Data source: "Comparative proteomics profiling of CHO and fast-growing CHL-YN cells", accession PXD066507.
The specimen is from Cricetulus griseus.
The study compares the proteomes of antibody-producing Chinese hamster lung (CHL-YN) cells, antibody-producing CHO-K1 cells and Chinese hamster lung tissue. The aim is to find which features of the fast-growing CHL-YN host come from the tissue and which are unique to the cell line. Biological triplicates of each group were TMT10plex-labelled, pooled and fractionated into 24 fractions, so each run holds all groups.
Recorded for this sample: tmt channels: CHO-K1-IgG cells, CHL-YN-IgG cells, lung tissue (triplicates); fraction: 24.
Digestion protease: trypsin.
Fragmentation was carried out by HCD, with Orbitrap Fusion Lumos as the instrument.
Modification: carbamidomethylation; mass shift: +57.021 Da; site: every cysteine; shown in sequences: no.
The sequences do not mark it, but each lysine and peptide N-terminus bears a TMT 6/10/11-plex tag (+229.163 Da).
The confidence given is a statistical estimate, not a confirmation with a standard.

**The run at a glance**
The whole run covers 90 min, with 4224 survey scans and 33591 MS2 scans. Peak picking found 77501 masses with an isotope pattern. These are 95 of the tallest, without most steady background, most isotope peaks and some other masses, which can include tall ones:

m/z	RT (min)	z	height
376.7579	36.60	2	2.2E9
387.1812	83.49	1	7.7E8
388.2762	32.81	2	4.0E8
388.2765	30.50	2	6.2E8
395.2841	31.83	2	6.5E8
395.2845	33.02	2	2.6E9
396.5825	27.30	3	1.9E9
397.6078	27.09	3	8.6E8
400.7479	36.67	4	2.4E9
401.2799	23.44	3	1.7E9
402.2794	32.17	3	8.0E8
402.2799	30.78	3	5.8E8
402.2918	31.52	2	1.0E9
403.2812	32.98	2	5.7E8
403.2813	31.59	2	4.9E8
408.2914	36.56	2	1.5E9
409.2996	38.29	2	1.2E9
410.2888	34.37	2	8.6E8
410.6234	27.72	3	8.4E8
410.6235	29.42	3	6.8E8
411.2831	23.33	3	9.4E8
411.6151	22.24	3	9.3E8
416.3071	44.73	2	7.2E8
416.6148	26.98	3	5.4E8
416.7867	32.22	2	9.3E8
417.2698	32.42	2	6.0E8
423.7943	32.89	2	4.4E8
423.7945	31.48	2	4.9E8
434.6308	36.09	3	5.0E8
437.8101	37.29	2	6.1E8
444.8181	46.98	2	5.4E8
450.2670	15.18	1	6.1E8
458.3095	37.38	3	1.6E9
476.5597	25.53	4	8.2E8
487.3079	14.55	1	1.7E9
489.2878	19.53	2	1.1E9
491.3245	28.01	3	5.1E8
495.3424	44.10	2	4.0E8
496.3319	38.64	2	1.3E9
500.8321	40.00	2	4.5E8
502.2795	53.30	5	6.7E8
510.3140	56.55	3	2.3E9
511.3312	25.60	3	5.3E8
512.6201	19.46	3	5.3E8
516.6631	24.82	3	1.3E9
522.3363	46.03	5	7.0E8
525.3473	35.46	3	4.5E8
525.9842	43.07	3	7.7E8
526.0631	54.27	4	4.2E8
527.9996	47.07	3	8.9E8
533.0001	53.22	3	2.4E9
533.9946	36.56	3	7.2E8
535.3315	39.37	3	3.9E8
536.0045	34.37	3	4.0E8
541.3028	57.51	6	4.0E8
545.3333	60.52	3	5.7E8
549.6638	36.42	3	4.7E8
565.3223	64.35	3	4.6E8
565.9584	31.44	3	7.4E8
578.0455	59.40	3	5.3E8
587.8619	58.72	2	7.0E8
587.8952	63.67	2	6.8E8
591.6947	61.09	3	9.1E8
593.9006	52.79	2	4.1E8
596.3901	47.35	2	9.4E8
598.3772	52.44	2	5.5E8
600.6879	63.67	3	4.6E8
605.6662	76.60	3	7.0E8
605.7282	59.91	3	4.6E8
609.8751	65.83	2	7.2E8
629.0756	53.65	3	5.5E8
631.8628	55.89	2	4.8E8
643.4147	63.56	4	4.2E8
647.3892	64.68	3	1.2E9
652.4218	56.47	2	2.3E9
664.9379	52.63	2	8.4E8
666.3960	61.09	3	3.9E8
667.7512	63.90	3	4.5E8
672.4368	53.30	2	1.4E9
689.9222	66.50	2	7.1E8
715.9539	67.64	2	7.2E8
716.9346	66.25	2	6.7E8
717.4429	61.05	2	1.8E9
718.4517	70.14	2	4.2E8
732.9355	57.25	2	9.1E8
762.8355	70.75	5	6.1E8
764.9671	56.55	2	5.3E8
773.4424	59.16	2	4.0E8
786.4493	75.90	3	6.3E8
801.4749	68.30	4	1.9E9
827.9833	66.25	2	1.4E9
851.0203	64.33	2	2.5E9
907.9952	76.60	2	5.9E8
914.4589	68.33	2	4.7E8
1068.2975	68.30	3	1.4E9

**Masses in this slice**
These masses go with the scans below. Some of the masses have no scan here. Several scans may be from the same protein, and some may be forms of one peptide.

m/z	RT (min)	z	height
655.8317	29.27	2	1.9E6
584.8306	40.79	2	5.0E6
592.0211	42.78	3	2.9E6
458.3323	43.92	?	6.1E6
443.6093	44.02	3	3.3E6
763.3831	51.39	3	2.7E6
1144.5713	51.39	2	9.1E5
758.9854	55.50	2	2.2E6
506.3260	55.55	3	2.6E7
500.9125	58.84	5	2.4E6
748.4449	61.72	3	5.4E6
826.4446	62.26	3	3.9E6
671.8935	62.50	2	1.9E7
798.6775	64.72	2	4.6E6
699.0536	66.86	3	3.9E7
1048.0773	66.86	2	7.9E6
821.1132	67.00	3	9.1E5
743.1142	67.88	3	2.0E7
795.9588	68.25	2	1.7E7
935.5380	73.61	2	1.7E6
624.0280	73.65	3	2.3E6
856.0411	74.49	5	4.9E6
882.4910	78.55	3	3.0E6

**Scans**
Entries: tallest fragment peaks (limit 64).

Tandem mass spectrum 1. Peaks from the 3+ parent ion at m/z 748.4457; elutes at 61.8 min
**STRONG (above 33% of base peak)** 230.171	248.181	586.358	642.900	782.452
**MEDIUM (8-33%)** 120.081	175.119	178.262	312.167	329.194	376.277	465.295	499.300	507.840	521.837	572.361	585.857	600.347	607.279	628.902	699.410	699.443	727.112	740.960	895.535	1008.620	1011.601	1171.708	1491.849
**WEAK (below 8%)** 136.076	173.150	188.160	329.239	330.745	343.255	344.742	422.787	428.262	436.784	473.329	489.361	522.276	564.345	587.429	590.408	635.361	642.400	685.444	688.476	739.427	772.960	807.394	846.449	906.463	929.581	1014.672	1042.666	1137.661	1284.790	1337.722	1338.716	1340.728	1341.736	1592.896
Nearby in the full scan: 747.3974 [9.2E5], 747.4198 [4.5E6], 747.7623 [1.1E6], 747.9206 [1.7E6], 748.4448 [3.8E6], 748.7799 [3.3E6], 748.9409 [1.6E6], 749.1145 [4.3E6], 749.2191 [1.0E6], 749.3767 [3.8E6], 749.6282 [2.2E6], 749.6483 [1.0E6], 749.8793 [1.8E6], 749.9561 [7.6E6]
Best candidate: KTPSGLELLM[Oxidation]VTAVPGR - 99%
Peaks accounted for:
m/z 175.119: y1
m/z 329.194: y3
m/z 428.262: y4
m/z 499.300: y5
m/z 600.347: y6
m/z 699.410: y7
m/z 846.449: y8
m/z 587.429: b1
m/z 688.476: b2
m/z 344.742: b2(2+)
m/z 436.784: b4(2+)
m/z 929.581: b5
m/z 465.295: b5(2+)
m/z 1042.666: b6
m/z 521.837: b6(2+)
m/z 1171.708: b7
m/z 586.358: b7(2+)
m/z 1284.790: b8
m/z 642.900: b8(2+)
m/z 699.443: b9(2+)
m/z 772.960: b10(2+)
m/z 312.167: y3-17
m/z 782.452: y8-64
m/z 895.535: y9-64
m/z 1008.620: y10-64
m/z 1137.661: y11-64
m/z 1491.849: y15-64
m/z 1592.896: y16-64
m/z 1014.672: a6
m/z 727.112: parent-64(3+)
m/z 230.171: whole tag

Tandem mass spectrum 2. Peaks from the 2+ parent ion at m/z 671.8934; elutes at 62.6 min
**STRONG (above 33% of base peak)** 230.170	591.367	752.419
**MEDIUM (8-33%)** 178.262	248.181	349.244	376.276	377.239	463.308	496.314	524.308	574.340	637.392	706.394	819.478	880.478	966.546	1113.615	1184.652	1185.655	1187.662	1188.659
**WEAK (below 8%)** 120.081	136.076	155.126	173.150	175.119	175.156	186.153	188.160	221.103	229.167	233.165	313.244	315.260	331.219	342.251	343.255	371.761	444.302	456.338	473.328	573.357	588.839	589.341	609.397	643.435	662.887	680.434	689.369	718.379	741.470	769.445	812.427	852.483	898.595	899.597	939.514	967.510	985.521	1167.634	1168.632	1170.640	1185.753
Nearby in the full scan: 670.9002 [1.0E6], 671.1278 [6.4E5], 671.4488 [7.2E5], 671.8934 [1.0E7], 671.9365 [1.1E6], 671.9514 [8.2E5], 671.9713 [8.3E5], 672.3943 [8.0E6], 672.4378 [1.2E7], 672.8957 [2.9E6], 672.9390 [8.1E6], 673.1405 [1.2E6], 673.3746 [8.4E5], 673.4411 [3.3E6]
Best candidate: FFLDQSK - 99%
Peaks accounted for:
m/z 376.276: y1
m/z 463.308: y2
m/z 591.367: y3
m/z 706.394: y4
m/z 819.478: y5
m/z 966.546: y6
m/z 377.239: b1
m/z 524.308: b2
m/z 637.392: b3
m/z 752.419: b4
m/z 880.478: b5
m/z 967.510: b6
m/z 573.357: y3-18
m/z 574.340: y3-17
m/z 689.369: y4-17
m/z 349.244: a1
m/z 496.314: a2
m/z 609.397: a3
m/z 852.483: a5
m/z 939.514: a6
m/z 662.887: parent-18(2+)
m/z 120.081: immonium F
m/z 230.170: whole tag

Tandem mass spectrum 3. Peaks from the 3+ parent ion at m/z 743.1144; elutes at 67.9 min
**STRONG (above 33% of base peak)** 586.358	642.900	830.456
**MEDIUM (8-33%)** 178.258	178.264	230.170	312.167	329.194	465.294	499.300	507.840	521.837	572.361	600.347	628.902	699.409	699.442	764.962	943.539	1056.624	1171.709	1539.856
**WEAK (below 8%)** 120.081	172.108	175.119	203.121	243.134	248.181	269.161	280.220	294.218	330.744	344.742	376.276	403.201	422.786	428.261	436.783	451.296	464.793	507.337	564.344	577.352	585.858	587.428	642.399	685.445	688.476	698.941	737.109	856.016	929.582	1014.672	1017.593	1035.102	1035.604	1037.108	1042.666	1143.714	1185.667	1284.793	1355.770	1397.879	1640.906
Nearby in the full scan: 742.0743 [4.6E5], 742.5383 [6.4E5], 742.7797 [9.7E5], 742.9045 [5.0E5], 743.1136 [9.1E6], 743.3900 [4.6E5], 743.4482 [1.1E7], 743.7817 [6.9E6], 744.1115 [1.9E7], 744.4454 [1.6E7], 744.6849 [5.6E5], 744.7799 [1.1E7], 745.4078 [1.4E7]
Relative to scan 1, this peptide measures about 15.99 Da lighter. Shared peaks include scan 1's b8(2+), b9(2+), y1, y3, y4, y5, y6 and y7. Moved by the same mass, divided by the ion's charge: that scan's b10(2+) to 764.962, y8 to 830.456.
Best candidate: KTPSGLELLMVTAVPGR - 99%
Peaks accounted for:
m/z 175.119: y1
m/z 329.194: y3
m/z 428.261: y4
m/z 499.300: y5
m/z 600.347: y6
m/z 699.409: y7
m/z 830.456: y8
m/z 943.539: y9
m/z 1056.624: y10
m/z 1185.667: y11
m/z 1355.770: y13
m/z 1539.856: y15
m/z 1640.906: y16
m/z 587.428: b1
m/z 294.218: b1(2+)
m/z 688.476: b2
m/z 344.742: b2(2+)
m/z 436.783: b4(2+)
m/z 929.582: b5
m/z 465.294: b5(2+)
m/z 1042.666: b6
m/z 521.837: b6(2+)
m/z 1171.709: b7
m/z 586.358: b7(2+)
m/z 1284.793: b8
m/z 642.900: b8(2+)
m/z 1397.879: b9
m/z 699.442: b9(2+)
m/z 764.962: b10(2+)
m/z 312.167: y3-17
m/z 577.352: b7-18(2+)
m/z 856.016: b12-18(2+)
m/z 1014.672: a6
m/z 1143.714: a7
m/z 737.109: parent-18(3+)
m/z 243.134: int. LE
m/z 403.201: int. MVTA
m/z 230.170: whole tag

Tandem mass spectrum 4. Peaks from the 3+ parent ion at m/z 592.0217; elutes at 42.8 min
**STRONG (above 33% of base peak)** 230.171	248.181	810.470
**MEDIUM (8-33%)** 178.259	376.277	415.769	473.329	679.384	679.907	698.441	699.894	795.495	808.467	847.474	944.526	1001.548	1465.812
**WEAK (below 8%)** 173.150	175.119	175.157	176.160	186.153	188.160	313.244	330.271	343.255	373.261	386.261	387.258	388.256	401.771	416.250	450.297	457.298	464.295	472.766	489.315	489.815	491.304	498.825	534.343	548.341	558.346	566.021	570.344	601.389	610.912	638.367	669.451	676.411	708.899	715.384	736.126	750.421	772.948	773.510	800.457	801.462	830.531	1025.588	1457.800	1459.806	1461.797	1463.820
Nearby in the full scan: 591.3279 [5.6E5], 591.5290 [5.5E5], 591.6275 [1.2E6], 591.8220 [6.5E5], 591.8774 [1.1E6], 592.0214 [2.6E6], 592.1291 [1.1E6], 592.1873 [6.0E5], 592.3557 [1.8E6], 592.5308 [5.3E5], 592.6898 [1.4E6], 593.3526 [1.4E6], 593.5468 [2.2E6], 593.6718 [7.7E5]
Best candidate: WKGPPASTDK - 99%
Peaks accounted for:
m/z 376.277: y1
m/z 491.304: y2
m/z 679.384: y4
m/z 750.421: y5
m/z 847.474: y6
m/z 944.526: y7
m/z 472.766: y7(2+)
m/z 1001.548: y8
m/z 679.907: y9(2+)
m/z 416.250: b1
m/z 773.510: b2
m/z 387.258: b2(2+)
m/z 830.531: b3
m/z 415.769: b3(2+)
m/z 464.295: b4(2+)
m/z 548.341: b6(2+)
m/z 699.894: b9(2+)
m/z 388.256: a1
m/z 230.171: whole tag

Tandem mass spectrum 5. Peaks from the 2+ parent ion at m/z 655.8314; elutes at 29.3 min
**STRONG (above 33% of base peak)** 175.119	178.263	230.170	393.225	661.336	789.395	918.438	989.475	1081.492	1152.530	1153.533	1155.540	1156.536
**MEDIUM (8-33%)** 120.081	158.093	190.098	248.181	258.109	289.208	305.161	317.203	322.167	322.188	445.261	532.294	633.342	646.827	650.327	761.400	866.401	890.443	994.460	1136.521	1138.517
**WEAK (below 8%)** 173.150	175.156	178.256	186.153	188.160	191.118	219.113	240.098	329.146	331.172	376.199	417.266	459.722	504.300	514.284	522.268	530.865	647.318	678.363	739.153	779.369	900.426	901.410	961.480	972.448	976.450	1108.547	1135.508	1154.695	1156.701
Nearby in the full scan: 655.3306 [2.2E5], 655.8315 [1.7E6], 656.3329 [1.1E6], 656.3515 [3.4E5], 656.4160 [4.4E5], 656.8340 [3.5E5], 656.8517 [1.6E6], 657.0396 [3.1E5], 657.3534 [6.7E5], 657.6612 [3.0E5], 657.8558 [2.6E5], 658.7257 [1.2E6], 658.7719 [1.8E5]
Best candidate: SQSEQEAFR - 99%
Peaks accounted for:
m/z 175.119: y1
m/z 322.188: y2
m/z 393.225: y3
m/z 522.268: y4
m/z 650.327: y5
m/z 779.369: y6
m/z 866.401: y7
m/z 994.460: y8
m/z 317.203: b1
m/z 445.261: b2
m/z 532.294: b3
m/z 661.336: b4
m/z 789.395: b5
m/z 918.438: b6
m/z 989.475: b7
m/z 158.093: y1-17
m/z 305.161: y2-17
m/z 376.199: y3-17
m/z 976.450: y8-18
m/z 514.284: b3-18
m/z 900.426: b6-18
m/z 901.410: b6-17
m/z 972.448: b7-17
m/z 289.208: a1
m/z 417.266: a2
m/z 504.300: a3
m/z 633.342: a4
m/z 761.400: a5
m/z 890.443: a6
m/z 961.480: a7
m/z 646.827: parent-18(2+)
m/z 647.318: parent-17(2+)
m/z 191.118: int. AF-28
m/z 219.113: int. AF
m/z 240.098: int. EQ-18
m/z 258.109: int. EQ
m/z 329.146: int. QEA
m/z 120.081: immonium F
m/z 230.170: whole tag

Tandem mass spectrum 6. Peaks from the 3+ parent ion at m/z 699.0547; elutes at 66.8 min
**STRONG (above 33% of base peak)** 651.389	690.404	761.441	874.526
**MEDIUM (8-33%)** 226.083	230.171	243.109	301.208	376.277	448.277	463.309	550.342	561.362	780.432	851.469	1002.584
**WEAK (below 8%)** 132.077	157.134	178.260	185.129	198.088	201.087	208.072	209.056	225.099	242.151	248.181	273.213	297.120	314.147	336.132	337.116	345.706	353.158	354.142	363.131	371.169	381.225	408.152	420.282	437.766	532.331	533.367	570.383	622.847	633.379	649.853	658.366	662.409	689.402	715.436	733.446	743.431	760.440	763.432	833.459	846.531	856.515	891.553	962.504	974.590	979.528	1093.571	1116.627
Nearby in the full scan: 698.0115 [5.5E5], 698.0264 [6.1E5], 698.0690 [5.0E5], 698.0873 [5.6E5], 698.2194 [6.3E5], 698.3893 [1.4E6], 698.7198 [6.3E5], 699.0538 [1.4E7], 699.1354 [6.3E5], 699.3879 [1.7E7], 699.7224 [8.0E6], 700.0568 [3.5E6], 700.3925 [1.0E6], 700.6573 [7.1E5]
Best candidate: AFLEALQNQAETSSK - 99%
Peaks accounted for:
m/z 376.277: y1
m/z 463.309: y2
m/z 550.342: y3
m/z 651.389: y4
m/z 780.432: y5
m/z 851.469: y6
m/z 979.528: y7
m/z 1093.571: y8
m/z 301.208: b1
m/z 448.277: b2
m/z 561.362: b3
m/z 690.404: b4
m/z 761.441: b5
m/z 874.526: b6
m/z 1002.584: b7
m/z 1116.627: b8
m/z 532.331: y3-18
m/z 633.379: y4-18
m/z 833.459: y6-18
m/z 962.504: y7-17
m/z 743.431: b5-18
m/z 856.515: b6-18
m/z 273.213: a1
m/z 420.282: a2
m/z 533.367: a3
m/z 662.409: a4
m/z 733.446: a5
m/z 846.531: a6
m/z 974.590: a7
m/z 157.134: int. AL-28
m/z 185.129: int. AL
m/z 201.087: int. EA
m/z 242.151: int. LQ
m/z 243.109: int. QN
m/z 314.147: int. NQA
m/z 371.169: int. QNQ
m/z 230.171: whole tag

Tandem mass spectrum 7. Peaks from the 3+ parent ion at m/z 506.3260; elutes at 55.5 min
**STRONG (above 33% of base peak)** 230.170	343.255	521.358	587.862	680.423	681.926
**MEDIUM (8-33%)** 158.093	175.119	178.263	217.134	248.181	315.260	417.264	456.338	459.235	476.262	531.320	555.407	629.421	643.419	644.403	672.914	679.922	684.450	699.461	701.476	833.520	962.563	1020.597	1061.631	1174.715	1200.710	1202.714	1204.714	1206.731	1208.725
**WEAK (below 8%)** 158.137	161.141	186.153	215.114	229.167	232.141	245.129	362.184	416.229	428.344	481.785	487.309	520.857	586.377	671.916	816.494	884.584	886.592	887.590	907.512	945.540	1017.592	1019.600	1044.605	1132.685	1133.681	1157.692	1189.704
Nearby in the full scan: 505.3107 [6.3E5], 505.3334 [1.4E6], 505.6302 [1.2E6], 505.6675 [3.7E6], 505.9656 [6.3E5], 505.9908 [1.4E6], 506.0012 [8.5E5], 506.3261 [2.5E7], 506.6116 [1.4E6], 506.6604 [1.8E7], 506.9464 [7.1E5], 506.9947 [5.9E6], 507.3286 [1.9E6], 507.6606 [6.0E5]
Best candidate: IIVEKPFGR - 99%
Peaks accounted for:
m/z 175.119: y1
m/z 232.141: y2
m/z 476.262: y4
m/z 833.520: y5
m/z 417.264: y5(2+)
m/z 962.563: y6
m/z 481.785: y6(2+)
m/z 1061.631: y7
m/z 531.320: y7(2+)
m/z 1174.715: y8
m/z 587.862: y8(2+)
m/z 343.255: b1
m/z 456.338: b2
m/z 555.407: b3
m/z 684.450: b4
m/z 521.358: b5(2+)
m/z 643.419: b7(2+)
m/z 158.093: y1-17
m/z 215.114: y2-17
m/z 362.184: y3-17
m/z 459.235: y4-17
m/z 816.494: y5-17
m/z 945.540: y6-17
m/z 1044.605: y7-17
m/z 1157.692: y8-17
m/z 315.260: a1
m/z 428.344: a2
m/z 217.134: int. PF-28
m/z 245.129: int. PF
m/z 487.309: int. EK
m/z 586.377: int. VEK
m/z 699.461: int. IVEK
m/z 230.170: whole tag

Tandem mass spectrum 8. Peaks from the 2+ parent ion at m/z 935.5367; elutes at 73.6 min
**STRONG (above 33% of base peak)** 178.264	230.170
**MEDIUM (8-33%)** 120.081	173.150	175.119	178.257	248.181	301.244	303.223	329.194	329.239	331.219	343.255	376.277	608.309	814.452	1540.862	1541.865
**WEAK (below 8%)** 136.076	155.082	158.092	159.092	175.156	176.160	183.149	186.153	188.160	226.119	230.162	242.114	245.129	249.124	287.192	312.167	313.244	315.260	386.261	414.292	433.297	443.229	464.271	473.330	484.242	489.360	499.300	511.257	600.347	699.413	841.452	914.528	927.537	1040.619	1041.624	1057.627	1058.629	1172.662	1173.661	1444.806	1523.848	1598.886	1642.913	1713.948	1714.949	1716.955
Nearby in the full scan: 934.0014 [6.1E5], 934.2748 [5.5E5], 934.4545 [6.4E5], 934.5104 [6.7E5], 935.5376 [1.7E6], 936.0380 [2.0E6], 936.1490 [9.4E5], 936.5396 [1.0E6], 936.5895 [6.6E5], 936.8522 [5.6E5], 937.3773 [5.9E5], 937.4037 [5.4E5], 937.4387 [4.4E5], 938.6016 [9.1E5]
Relative to scan 3, the neutral mass is about 357.26 Da lighter. Recurring here: scan 3's y1, y3, y5, y6 and y7. Moved by the same mass: scan 3's b2 to 331.219 (b1 here), b7 to 814.452 (b6 here), b8 to 927.537 (b7 here), b9 to 1040.619 (b8 here).
Best candidate: TPSGLELLMVTAVPGR - 99%
Peaks accounted for:
m/z 175.119: y1
m/z 329.194: y3
m/z 499.300: y5
m/z 600.347: y6
m/z 699.413: y7
m/z 331.219: b1
m/z 814.452: b6
m/z 927.537: b7
m/z 1040.619: b8
m/z 158.092: y1-17
m/z 312.167: y3-17
m/z 303.223: a1
m/z 242.114: int. PSG
m/z 484.242: int. PSGLE
m/z 230.170: whole tag
m/z 1041.624: b8 iso1

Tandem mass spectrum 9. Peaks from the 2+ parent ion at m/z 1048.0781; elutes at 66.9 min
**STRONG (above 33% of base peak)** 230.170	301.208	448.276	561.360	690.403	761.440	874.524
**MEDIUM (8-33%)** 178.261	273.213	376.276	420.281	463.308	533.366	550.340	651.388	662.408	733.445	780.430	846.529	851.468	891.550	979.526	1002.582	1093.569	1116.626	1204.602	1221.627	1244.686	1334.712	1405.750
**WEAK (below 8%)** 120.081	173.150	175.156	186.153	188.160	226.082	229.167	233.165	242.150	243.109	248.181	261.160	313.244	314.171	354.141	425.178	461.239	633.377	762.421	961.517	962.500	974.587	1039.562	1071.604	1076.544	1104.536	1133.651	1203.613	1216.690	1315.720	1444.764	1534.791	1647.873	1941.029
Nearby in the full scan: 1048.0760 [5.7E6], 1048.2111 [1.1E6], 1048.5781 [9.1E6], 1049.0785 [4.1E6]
The same neutral mass as scan 6, in a different charge state and at about the same time. Shared peaks include scan 6's y1, y2, y3, y4, y5, y6, y7 and y8.
Best candidate: AFLEALQNQAETSSK - 99%
Peaks accounted for:
m/z 376.276: y1
m/z 463.308: y2
m/z 550.340: y3
m/z 651.388: y4
m/z 780.430: y5
m/z 851.468: y6
m/z 979.526: y7
m/z 1093.569: y8
m/z 1221.627: y9
m/z 1334.712: y10
m/z 1405.750: y11
m/z 1534.791: y12
m/z 1647.873: y13
m/z 301.208: b1
m/z 448.276: b2
m/z 561.360: b3
m/z 690.403: b4
m/z 761.440: b5
m/z 874.524: b6
m/z 1002.582: b7
m/z 1116.626: b8
m/z 1244.686: b9
m/z 1315.720: b10
m/z 1444.764: b11
m/z 633.377: y4-18
m/z 762.421: y5-18
m/z 961.517: y7-18
m/z 962.500: y7-17
m/z 1076.544: y8-17
m/z 1203.613: y9-18
m/z 1204.602: y9-17
m/z 273.213: a1
m/z 420.281: a2
m/z 533.366: a3
m/z 662.408: a4
m/z 733.445: a5
m/z 846.529: a6
m/z 974.587: a7
m/z 1216.690: a9
m/z 1039.562: parent-17(2+)
m/z 233.165: int. FL-28
m/z 242.150: int. LQ
m/z 243.109: int. QN
m/z 261.160: int. FL
m/z 314.171: int. LEA
m/z 461.239: int. FLEA
m/z 120.081: immonium F
m/z 230.170: whole tag

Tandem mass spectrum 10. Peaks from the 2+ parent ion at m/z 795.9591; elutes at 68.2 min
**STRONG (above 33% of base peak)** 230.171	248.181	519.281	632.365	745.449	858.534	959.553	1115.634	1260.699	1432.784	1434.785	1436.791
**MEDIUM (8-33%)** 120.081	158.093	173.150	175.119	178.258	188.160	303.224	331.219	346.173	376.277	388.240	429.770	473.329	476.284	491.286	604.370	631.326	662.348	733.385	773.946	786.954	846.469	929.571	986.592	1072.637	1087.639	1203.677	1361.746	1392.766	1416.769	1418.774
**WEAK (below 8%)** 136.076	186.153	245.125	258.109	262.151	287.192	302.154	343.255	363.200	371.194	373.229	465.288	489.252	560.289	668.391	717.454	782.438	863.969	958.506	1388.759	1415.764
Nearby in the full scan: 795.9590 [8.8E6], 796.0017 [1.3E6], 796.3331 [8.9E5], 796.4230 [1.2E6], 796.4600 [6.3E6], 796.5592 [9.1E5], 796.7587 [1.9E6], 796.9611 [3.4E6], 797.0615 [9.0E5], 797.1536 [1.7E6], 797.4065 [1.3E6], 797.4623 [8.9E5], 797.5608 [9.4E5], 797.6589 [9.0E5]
Best candidate: TGMILLAGEITSR - 99%
Peaks accounted for:
m/z 175.119: y1
m/z 262.151: y2
m/z 363.200: y3
m/z 476.284: y4
m/z 662.348: y6
m/z 733.385: y7
m/z 846.469: y8
m/z 959.553: y9
m/z 1072.637: y10
m/z 1203.677: y11
m/z 1260.699: y12
m/z 331.219: b1
m/z 388.240: b2
m/z 519.281: b3
m/z 632.365: b4
m/z 745.449: b5
m/z 858.534: b6
m/z 929.571: b7
m/z 986.592: b8
m/z 1115.634: b9
m/z 158.093: y1-17
m/z 245.125: y2-17
m/z 346.173: y3-17
m/z 303.224: a1
m/z 491.286: a3
m/z 604.370: a4
m/z 717.454: a5
m/z 1087.639: a9
m/z 786.954: parent-18(2+)
m/z 258.109: int. AGE
m/z 302.154: int. GMI
m/z 371.194: int. LAGE
m/z 230.171: whole tag

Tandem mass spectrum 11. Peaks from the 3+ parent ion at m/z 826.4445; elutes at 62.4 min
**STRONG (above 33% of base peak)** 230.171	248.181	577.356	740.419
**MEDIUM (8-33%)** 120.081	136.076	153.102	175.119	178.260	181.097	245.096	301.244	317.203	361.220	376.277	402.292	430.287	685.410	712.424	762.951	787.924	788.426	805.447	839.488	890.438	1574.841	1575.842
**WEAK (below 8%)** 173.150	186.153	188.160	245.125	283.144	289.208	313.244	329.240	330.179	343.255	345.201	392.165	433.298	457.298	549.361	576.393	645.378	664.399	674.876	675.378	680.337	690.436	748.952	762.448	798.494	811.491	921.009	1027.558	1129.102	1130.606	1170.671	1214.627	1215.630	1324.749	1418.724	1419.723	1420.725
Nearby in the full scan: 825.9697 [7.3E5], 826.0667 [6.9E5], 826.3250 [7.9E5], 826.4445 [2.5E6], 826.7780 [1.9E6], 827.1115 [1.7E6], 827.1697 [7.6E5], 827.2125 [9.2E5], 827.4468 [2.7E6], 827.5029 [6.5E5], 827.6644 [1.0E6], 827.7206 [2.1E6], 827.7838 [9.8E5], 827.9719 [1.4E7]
Best candidate: SIFYVPETKPSM[Oxidation]FDVSR - 99%
Peaks accounted for:
m/z 175.119: y1
m/z 361.220: y3
m/z 317.203: b1
m/z 430.287: b2
m/z 577.356: b3
m/z 740.419: b4
m/z 839.488: b5
m/z 762.448: b9(2+)
m/z 245.125: y2-17
m/z 890.438: y8-64
m/z 1574.841: y12-64
m/z 289.208: a1
m/z 402.292: a2
m/z 549.361: a3
m/z 712.424: a4
m/z 811.491: a5
m/z 685.410: int. PETK
m/z 120.081: immonium F
m/z 136.076: immonium Y
m/z 230.171: whole tag
m/z 762.951: b9(2+) iso1
m/z 1575.842: y12-64 iso1

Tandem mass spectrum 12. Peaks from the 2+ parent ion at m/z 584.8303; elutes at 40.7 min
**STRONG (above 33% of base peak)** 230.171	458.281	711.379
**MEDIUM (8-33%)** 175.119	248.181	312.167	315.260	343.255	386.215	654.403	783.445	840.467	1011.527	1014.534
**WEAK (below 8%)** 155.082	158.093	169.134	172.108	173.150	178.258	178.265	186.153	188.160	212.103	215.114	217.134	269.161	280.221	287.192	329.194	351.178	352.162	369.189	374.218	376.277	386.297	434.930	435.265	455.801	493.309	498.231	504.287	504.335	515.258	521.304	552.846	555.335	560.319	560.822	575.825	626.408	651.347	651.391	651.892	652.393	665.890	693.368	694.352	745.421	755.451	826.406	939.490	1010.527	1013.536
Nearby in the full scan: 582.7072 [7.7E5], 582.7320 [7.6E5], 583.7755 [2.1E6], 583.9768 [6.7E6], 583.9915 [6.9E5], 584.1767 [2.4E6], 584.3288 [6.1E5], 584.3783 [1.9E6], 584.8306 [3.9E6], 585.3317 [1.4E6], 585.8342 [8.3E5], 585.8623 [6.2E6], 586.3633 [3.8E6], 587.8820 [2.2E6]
Best candidate: LDPVEGPGR - 99%
Peaks accounted for:
m/z 175.119: y1
m/z 329.194: y3
m/z 386.215: y4
m/z 515.258: y5
m/z 711.379: y7
m/z 826.406: y8
m/z 343.255: b1
m/z 458.281: b2
m/z 555.335: b3
m/z 654.403: b4
m/z 783.445: b5
m/z 840.467: b6
m/z 158.093: y1-17
m/z 215.114: y2-17
m/z 312.167: y3-17
m/z 369.189: y4-17
m/z 498.231: y5-17
m/z 693.368: y7-18
m/z 694.352: y7-17
m/z 315.260: a1
m/z 626.408: a4
m/z 755.451: a5
m/z 575.825: parent-18(2+)
m/z 155.082: int. GP
m/z 212.103: int. GPG
m/z 230.171: whole tag

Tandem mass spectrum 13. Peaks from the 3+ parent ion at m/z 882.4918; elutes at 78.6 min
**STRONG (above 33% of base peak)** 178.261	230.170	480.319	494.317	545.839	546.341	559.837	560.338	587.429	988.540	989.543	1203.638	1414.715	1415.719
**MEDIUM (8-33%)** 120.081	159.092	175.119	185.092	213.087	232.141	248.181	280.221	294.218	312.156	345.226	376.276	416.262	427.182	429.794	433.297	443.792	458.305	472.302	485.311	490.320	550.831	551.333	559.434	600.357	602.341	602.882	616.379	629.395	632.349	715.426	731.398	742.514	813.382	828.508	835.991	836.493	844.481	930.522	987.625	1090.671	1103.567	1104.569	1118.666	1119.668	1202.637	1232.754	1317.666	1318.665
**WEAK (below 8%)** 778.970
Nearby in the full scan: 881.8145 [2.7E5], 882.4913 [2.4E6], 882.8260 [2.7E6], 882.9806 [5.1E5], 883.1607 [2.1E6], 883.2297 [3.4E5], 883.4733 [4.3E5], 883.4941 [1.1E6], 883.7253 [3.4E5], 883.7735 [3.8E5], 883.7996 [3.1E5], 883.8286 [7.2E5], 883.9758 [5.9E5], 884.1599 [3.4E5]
Best candidate: KPTTTMIPDVDCLLWAIGR - 99%
Peaks accounted for:
m/z 175.119: y1
m/z 232.141: y2
m/z 345.226: y3
m/z 416.262: y4
m/z 602.341: y5
m/z 715.426: y6
m/z 828.508: y7
m/z 988.540: y8
m/z 1103.567: y9
m/z 1202.637: y10
m/z 1317.666: y11
m/z 1414.715: y12
m/z 587.429: b1
m/z 294.218: b1(2+)
m/z 443.792: b4(2+)
m/z 987.625: b5
m/z 494.317: b5(2+)
m/z 1118.666: b6
m/z 559.837: b6(2+)
m/z 616.379: b7(2+)
m/z 485.311: b5-18(2+)
m/z 550.831: b6-18(2+)
m/z 559.434: a1
m/z 1090.671: a6
m/z 312.156: int. PDV
m/z 427.182: int. PDVD
m/z 159.092: immonium W
m/z 230.170: whole tag
m/z 551.333: b6-18(2+) iso1
m/z 560.338: b6(2+) iso1
m/z 989.543: y8 iso1
m/z 1104.569: y9 iso1
m/z 1119.668: b6 iso1

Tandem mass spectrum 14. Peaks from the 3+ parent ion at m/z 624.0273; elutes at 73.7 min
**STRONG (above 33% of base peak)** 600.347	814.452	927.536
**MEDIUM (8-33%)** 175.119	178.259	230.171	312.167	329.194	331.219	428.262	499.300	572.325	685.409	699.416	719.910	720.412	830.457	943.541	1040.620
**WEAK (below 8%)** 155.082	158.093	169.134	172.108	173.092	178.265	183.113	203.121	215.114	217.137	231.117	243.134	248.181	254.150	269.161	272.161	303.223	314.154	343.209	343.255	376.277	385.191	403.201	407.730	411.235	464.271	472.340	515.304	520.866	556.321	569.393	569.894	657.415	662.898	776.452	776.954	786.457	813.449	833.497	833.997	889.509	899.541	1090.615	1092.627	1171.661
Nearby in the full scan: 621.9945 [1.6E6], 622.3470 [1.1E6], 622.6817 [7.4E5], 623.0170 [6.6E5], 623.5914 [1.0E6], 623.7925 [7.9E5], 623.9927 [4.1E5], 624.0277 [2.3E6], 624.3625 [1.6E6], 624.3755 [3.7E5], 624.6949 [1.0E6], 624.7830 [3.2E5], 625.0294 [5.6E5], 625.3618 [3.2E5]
The same neutral mass as scan 8, in a different charge state and at about the same time. Recurring here: that scan's b6, b7, b8, y1, y3, y5, y6 and y7.
Best candidate: TPSGLELLMVTAVPGR - 99%
Peaks accounted for:
m/z 175.119: y1
m/z 329.194: y3
m/z 499.300: y5
m/z 600.347: y6
m/z 699.416: y7
m/z 830.457: y8
m/z 943.541: y9
m/z 331.219: b1
m/z 515.304: b3
m/z 572.325: b4
m/z 685.409: b5
m/z 814.452: b6
m/z 927.536: b7
m/z 1040.620: b8
m/z 1171.661: b9
m/z 158.093: y1-17
m/z 215.114: y2-17
m/z 312.167: y3-17
m/z 411.235: y4-17
m/z 303.223: a1
m/z 657.415: a5
m/z 786.457: a6
m/z 899.541: a7
m/z 155.082: int. PG
m/z 173.092: int. TA
m/z 203.121: int. MV-28
m/z 231.117: int. MV
m/z 243.134: int. LE
m/z 254.150: int. VPG
m/z 272.161: int. VTA
m/z 403.201: int. MVTA
m/z 230.171: whole tag

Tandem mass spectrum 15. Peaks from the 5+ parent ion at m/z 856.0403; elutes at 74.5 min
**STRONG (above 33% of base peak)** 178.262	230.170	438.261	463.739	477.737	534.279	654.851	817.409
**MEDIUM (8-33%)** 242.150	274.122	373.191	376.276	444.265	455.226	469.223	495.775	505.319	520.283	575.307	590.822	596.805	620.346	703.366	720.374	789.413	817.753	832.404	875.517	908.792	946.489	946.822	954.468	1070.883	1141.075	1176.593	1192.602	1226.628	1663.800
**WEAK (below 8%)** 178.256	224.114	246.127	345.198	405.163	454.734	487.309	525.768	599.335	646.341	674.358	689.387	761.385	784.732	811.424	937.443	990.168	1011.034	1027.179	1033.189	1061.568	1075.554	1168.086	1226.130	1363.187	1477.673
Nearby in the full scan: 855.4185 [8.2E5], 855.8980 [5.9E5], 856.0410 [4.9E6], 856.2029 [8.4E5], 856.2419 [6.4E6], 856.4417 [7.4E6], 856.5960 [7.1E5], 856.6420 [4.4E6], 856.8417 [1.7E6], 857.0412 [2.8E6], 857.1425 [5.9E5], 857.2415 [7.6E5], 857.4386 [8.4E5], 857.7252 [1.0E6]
Best candidate: DVMQNHLLQMLCLVAMEKPASTDSDDVRDEK - 99%
Peaks accounted for:
m/z 376.276: y1
m/z 505.319: y2
m/z 620.346: y3
m/z 875.517: y5
m/z 438.261: y5(2+)
m/z 495.775: y6(2+)
m/z 1192.602: y8
m/z 596.805: y8(2+)
m/z 1663.800: y13
m/z 832.404: y13(2+)
m/z 1011.034: y14(2+)
m/z 674.358: y14(3+)
m/z 1075.554: y15(2+)
m/z 1141.075: y16(2+)
m/z 1176.593: y17(2+)
m/z 784.732: y17(3+)
m/z 1226.130: y18(2+)
m/z 817.753: y18(3+)
m/z 908.792: y20(3+)
m/z 946.489: y21(3+)
m/z 990.168: y22(3+)
m/z 345.198: b1
m/z 444.265: b2
m/z 575.307: b3
m/z 703.366: b4
m/z 817.409: b5
m/z 954.468: b6
m/z 477.737: b6(2+)
m/z 534.279: b7(2+)
m/z 590.822: b8(2+)
m/z 654.851: b9(2+)
m/z 720.374: b10(2+)
m/z 487.309: y2-18
m/z 1168.086: y17-17(2+)
m/z 937.443: b6-17
m/z 469.223: b6-17(2+)
m/z 525.768: b7-17(2+)
m/z 646.341: b9-17(2+)
m/z 789.413: a5
m/z 242.150: int. LQ
m/z 246.127: int. LC-28
m/z 274.122: int. LC
m/z 373.191: int. LQM
m/z 405.163: int. MLC
m/z 689.387: int. AMEK
m/z 230.170: whole tag
m/z 946.822: y21(3+) iso1
m/z 1226.628: y18(2+) iso1

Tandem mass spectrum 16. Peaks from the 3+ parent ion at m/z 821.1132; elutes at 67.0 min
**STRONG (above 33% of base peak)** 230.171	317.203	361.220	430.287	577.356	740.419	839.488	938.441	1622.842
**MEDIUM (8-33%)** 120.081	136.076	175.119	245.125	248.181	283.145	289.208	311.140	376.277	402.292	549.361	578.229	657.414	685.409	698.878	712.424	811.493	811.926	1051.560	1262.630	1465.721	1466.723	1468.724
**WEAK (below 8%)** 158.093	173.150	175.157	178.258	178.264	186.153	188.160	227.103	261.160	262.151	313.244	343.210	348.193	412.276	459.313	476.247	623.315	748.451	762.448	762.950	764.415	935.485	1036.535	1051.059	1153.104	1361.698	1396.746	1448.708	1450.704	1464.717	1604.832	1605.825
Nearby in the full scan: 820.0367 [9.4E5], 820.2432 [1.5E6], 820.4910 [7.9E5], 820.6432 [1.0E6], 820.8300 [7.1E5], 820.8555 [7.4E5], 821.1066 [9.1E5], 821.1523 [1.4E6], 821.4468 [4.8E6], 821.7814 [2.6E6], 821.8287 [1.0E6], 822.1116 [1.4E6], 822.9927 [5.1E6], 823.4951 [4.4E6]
Compared with scan 11, the neutral mass is about 15.99 Da lighter. Shared peaks include scan 11's b1, b2, b3, b4, b5, b9(2+), y1 and y3.
Best candidate: SIFYVPETKPSMFDVSR - 99%
Peaks accounted for:
m/z 175.119: y1
m/z 262.151: y2
m/z 361.220: y3
m/z 476.247: y4
m/z 623.315: y5
m/z 938.441: y8
m/z 1396.746: y10
m/z 698.878: y10(2+)
m/z 1622.842: y12
m/z 811.926: y12(2+)
m/z 317.203: b1
m/z 430.287: b2
m/z 577.356: b3
m/z 740.419: b4
m/z 839.488: b5
m/z 762.448: b9(2+)
m/z 1051.059: b14(2+)
m/z 158.093: y1-17
m/z 245.125: y2-17
m/z 343.210: y3-18
m/z 1604.832: y12-18
m/z 1605.825: y12-17
m/z 412.276: b2-18
m/z 289.208: a1
m/z 402.292: a2
m/z 549.361: a3
m/z 712.424: a4
m/z 811.493: a5
m/z 227.103: int. PE
m/z 261.160: int. IF
m/z 283.145: int. FY-28
m/z 311.140: int. FY
m/z 459.313: int. TK
m/z 578.229: int. PSMFD
m/z 685.409: int. PETK
m/z 120.081: immonium F
m/z 136.076: immonium Y
m/z 230.171: whole tag
m/z 762.950: b9(2+) iso1
m/z 1051.560: b14(2+) iso1

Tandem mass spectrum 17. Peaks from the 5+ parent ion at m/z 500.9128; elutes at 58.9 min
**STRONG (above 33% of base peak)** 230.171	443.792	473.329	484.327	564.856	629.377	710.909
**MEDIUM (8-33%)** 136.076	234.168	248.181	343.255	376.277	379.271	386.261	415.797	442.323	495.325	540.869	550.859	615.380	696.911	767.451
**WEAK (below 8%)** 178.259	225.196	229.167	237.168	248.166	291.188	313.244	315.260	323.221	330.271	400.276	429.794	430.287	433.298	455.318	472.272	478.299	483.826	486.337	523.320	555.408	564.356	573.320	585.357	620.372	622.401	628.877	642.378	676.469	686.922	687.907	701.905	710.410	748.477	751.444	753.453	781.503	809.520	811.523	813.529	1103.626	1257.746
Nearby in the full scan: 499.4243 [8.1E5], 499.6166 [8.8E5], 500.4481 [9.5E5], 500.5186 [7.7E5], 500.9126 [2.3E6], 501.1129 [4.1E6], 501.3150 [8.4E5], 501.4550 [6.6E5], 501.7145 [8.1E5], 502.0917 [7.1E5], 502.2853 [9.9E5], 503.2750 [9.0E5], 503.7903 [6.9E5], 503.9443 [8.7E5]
Best candidate: LGKEIEEYIHKPK - 99%
Peaks accounted for:
m/z 376.277: y1
m/z 473.329: y2
m/z 237.168: y2(2+)
m/z 415.797: y3(2+)
m/z 484.327: y4(2+)
m/z 323.221: y4(3+)
m/z 540.869: y5(2+)
m/z 622.401: y6(2+)
m/z 686.922: y7(2+)
m/z 751.444: y8(2+)
m/z 343.255: b1
m/z 400.276: b2
m/z 379.271: b3(2+)
m/z 443.792: b4(2+)
m/z 564.856: b6(2+)
m/z 1257.746: b7
m/z 629.377: b7(2+)
m/z 710.909: b8(2+)
m/z 767.451: b9(2+)
m/z 455.318: y2-18
m/z 620.372: b7-18(2+)
m/z 701.905: b8-18(2+)
m/z 315.260: a1
m/z 495.325: int. HK
m/z 136.076: immonium Y
m/z 230.171: whole tag

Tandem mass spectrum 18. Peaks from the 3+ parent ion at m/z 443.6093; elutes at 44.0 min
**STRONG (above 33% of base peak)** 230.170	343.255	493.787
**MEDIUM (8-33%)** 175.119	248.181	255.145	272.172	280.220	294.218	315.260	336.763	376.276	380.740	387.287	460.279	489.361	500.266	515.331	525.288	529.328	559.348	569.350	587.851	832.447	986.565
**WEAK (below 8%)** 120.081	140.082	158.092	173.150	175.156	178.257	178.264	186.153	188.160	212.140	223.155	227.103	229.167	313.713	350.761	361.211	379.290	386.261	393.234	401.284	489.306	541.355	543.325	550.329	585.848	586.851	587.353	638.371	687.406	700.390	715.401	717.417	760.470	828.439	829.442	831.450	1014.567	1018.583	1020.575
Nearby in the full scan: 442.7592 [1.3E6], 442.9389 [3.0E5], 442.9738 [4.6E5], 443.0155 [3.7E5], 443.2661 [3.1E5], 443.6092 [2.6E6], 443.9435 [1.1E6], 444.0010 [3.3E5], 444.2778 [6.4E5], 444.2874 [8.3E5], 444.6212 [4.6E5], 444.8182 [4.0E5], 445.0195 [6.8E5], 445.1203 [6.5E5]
Best candidate: LPEMKPR - 98%
Peaks accounted for:
m/z 175.119: y1
m/z 272.172: y2
m/z 760.470: y4
m/z 380.740: y4(2+)
m/z 986.565: y6
m/z 493.787: y6(2+)
m/z 343.255: b1
m/z 569.350: b3
m/z 700.390: b4
m/z 529.328: b5(2+)
m/z 158.092: y1-17
m/z 255.145: y2-17
m/z 315.260: a1
m/z 541.355: a3
m/z 715.401: int. PEMK
m/z 230.170: whole tag

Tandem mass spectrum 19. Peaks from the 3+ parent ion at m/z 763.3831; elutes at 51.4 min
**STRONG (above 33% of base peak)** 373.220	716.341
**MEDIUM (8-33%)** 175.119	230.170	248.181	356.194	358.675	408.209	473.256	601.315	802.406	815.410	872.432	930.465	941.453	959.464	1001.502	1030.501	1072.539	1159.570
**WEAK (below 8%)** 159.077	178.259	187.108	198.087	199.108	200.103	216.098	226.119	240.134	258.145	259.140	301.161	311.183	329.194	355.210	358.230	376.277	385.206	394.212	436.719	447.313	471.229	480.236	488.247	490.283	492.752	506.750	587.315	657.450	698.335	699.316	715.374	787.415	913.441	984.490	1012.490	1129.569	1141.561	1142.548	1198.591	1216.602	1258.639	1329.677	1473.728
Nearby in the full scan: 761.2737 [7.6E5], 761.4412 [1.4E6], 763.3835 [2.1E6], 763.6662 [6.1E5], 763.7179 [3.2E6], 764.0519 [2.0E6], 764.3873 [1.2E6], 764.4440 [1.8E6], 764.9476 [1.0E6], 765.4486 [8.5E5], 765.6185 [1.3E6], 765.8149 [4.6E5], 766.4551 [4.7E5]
Best candidate: GADQDVGSAVSAAQSQVDPTR - 99%
Peaks accounted for:
m/z 175.119: y1
m/z 373.220: y3
m/z 488.247: y4
m/z 587.315: y5
m/z 715.374: y6
m/z 802.406: y7
m/z 930.465: y8
m/z 1001.502: y9
m/z 1072.539: y10
m/z 1159.570: y11
m/z 1258.639: y12
m/z 1329.677: y13
m/z 1473.728: y15
m/z 358.230: b2
m/z 473.256: b3
m/z 601.315: b4
m/z 716.341: b5
m/z 815.410: b6
m/z 872.432: b7
m/z 959.464: b8
m/z 1030.501: b9
m/z 1129.569: b10
m/z 1216.602: b11
m/z 259.140: y2-17
m/z 355.210: y3-18
m/z 356.194: y3-17
m/z 913.441: y8-17
m/z 1141.561: y11-18
m/z 1142.548: y11-17
m/z 698.335: b5-18
m/z 699.316: b5-17
m/z 941.453: b8-18
m/z 1012.490: b9-18
m/z 1198.591: b11-18
m/z 787.415: a6
m/z 159.077: int. SA
m/z 187.108: int. VS
m/z 198.087: int. QS-18
m/z 199.108: int. PT
m/z 200.103: int. AQ
m/z 216.098: int. QS
m/z 240.134: int. SAV-18
m/z 258.145: int. SAV
m/z 230.170: whole tag

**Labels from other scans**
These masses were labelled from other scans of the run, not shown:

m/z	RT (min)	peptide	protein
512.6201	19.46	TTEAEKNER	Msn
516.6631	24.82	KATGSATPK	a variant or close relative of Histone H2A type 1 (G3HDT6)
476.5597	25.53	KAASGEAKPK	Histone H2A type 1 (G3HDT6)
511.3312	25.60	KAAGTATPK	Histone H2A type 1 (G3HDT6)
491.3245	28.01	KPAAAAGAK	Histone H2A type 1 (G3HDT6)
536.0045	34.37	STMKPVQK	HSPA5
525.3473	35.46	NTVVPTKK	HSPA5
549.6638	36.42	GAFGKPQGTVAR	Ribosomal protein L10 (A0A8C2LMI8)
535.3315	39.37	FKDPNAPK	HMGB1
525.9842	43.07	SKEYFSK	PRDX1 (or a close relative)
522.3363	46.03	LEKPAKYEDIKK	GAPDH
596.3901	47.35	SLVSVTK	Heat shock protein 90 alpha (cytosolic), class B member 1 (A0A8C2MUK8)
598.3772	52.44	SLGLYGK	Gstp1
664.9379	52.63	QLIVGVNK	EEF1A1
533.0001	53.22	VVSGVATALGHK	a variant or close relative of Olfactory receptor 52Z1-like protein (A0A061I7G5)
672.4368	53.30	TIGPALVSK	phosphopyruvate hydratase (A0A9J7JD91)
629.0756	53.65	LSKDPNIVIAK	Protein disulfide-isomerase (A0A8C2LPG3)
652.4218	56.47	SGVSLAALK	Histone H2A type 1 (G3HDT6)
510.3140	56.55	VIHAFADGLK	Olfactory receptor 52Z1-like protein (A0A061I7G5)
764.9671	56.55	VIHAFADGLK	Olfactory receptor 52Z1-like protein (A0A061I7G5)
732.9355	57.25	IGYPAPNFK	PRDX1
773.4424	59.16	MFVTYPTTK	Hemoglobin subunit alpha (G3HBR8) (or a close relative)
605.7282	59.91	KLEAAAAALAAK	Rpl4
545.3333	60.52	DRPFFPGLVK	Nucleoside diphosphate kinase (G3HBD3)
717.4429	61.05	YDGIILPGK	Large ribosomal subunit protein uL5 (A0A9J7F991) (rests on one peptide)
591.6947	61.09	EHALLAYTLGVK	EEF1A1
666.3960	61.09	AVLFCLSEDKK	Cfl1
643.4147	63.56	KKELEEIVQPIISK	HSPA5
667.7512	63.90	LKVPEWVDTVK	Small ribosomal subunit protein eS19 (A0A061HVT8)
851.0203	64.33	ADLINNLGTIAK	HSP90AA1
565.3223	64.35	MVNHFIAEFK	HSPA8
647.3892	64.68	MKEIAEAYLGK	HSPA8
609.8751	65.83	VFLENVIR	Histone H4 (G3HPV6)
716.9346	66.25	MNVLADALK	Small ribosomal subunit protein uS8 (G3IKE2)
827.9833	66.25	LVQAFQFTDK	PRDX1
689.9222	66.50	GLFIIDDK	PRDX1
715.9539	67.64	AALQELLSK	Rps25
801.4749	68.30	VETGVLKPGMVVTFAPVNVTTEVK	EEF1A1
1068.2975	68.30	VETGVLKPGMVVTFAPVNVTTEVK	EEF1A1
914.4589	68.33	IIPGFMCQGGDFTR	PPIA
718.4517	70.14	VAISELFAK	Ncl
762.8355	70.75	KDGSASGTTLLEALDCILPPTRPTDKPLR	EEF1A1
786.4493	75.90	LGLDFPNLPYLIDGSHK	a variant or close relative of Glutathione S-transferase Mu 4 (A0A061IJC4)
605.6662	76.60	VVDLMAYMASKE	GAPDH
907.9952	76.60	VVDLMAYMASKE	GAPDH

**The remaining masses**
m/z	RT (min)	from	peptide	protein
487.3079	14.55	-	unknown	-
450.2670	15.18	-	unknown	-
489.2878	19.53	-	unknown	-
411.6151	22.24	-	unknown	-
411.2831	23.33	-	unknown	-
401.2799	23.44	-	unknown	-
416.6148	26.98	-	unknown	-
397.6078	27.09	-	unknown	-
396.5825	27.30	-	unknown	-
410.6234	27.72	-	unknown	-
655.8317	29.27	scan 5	SQSEQEAFR	Homer1
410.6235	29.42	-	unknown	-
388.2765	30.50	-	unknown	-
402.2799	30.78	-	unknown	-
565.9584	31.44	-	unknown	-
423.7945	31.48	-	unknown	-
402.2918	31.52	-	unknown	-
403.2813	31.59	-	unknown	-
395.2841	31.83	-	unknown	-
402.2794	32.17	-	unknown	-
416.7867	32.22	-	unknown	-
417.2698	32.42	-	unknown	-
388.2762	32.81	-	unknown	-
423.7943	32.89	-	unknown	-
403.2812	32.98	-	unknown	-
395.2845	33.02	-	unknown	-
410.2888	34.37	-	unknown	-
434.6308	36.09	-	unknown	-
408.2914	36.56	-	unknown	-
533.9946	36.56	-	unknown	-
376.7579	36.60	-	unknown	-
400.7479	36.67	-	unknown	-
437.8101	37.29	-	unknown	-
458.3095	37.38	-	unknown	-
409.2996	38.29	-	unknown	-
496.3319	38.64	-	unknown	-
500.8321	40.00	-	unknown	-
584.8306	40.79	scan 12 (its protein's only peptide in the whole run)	LDPVEGPGR	Tns3 (rests on one peptide)
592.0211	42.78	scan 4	WKGPPASTDK	Mtrex
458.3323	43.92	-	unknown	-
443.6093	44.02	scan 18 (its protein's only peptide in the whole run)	LPEMKPR	Aar2 (rests on one peptide)
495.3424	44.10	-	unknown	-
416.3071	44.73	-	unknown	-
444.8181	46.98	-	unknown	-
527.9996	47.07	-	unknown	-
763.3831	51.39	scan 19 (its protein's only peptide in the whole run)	GADQDVGSAVSAAQSQVDPTR	Eif2b4 (rests on one peptide)
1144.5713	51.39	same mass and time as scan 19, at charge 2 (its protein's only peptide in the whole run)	GADQDVGSAVSAAQSQVDPTR	Eif2b4 (rests on one peptide)
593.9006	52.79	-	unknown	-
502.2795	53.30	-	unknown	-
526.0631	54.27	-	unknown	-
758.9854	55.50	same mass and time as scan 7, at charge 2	IIVEKPFGR	G6PD
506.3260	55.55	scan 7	IIVEKPFGR	G6PD
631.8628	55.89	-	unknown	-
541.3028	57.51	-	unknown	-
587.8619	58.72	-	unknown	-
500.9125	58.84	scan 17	LGKEIEEYIHKPK	Mtrex
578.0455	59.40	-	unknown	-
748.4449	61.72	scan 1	KTPSGLELLM[Oxidation]VTAVPGR	Gsr
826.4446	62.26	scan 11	SIFYVPETKPSM[Oxidation]FDVSR	histone acetyltransferase (A0A061HXP4)
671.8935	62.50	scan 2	FFLDQSK	histone acetyltransferase (A0A061HXP4)
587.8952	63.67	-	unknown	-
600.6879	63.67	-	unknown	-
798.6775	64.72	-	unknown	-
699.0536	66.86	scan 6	AFLEALQNQAETSSK	histone acetyltransferase (A0A061HXP4)
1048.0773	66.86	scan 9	AFLEALQNQAETSSK	histone acetyltransferase (A0A061HXP4)
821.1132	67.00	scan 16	SIFYVPETKPSMFDVSR	histone acetyltransferase (A0A061HXP4)
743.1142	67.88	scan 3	KTPSGLELLMVTAVPGR	Gsr
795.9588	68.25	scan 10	TGMILLAGEITSR	Mat2a
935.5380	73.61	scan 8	TPSGLELLMVTAVPGR	Gsr
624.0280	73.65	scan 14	TPSGLELLMVTAVPGR	Gsr
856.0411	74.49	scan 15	DVMQNHLLQMLCLVAMEKPASTDSDDVRDEK	G6PD
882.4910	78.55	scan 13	KPTTTMIPDVDCLLWAIGR	Gsr
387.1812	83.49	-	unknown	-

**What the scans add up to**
- Scans 1, 3, 8, 13 and 14: 3 peptides of Glutathione reductase (Gsr, A0A3L7IJ87). These scans cover residues 276-311 of its 498 residues.
- Scans 2, 6, 9, 11 and 16: 3 peptides of histone acetyltransferase (H671_7g18510, A0A061HXP4). These scans cover residues 1872-1886, 2052-2068 and 2136-2142 of its 2415 residues.
- Scans 4 and 17: 2 peptides of Exosome RNA helicase MTR4 (Mtrex, A0A061ICN7). These scans cover residues 33-42 and 635-647 of its 1041 residues.
- Scans 7 and 15: 2 peptides of Glucose-6-phosphate 1-dehydrogenase (G6PD, O55044). These scans cover residues 167-175 and 258-288 of its 515 residues.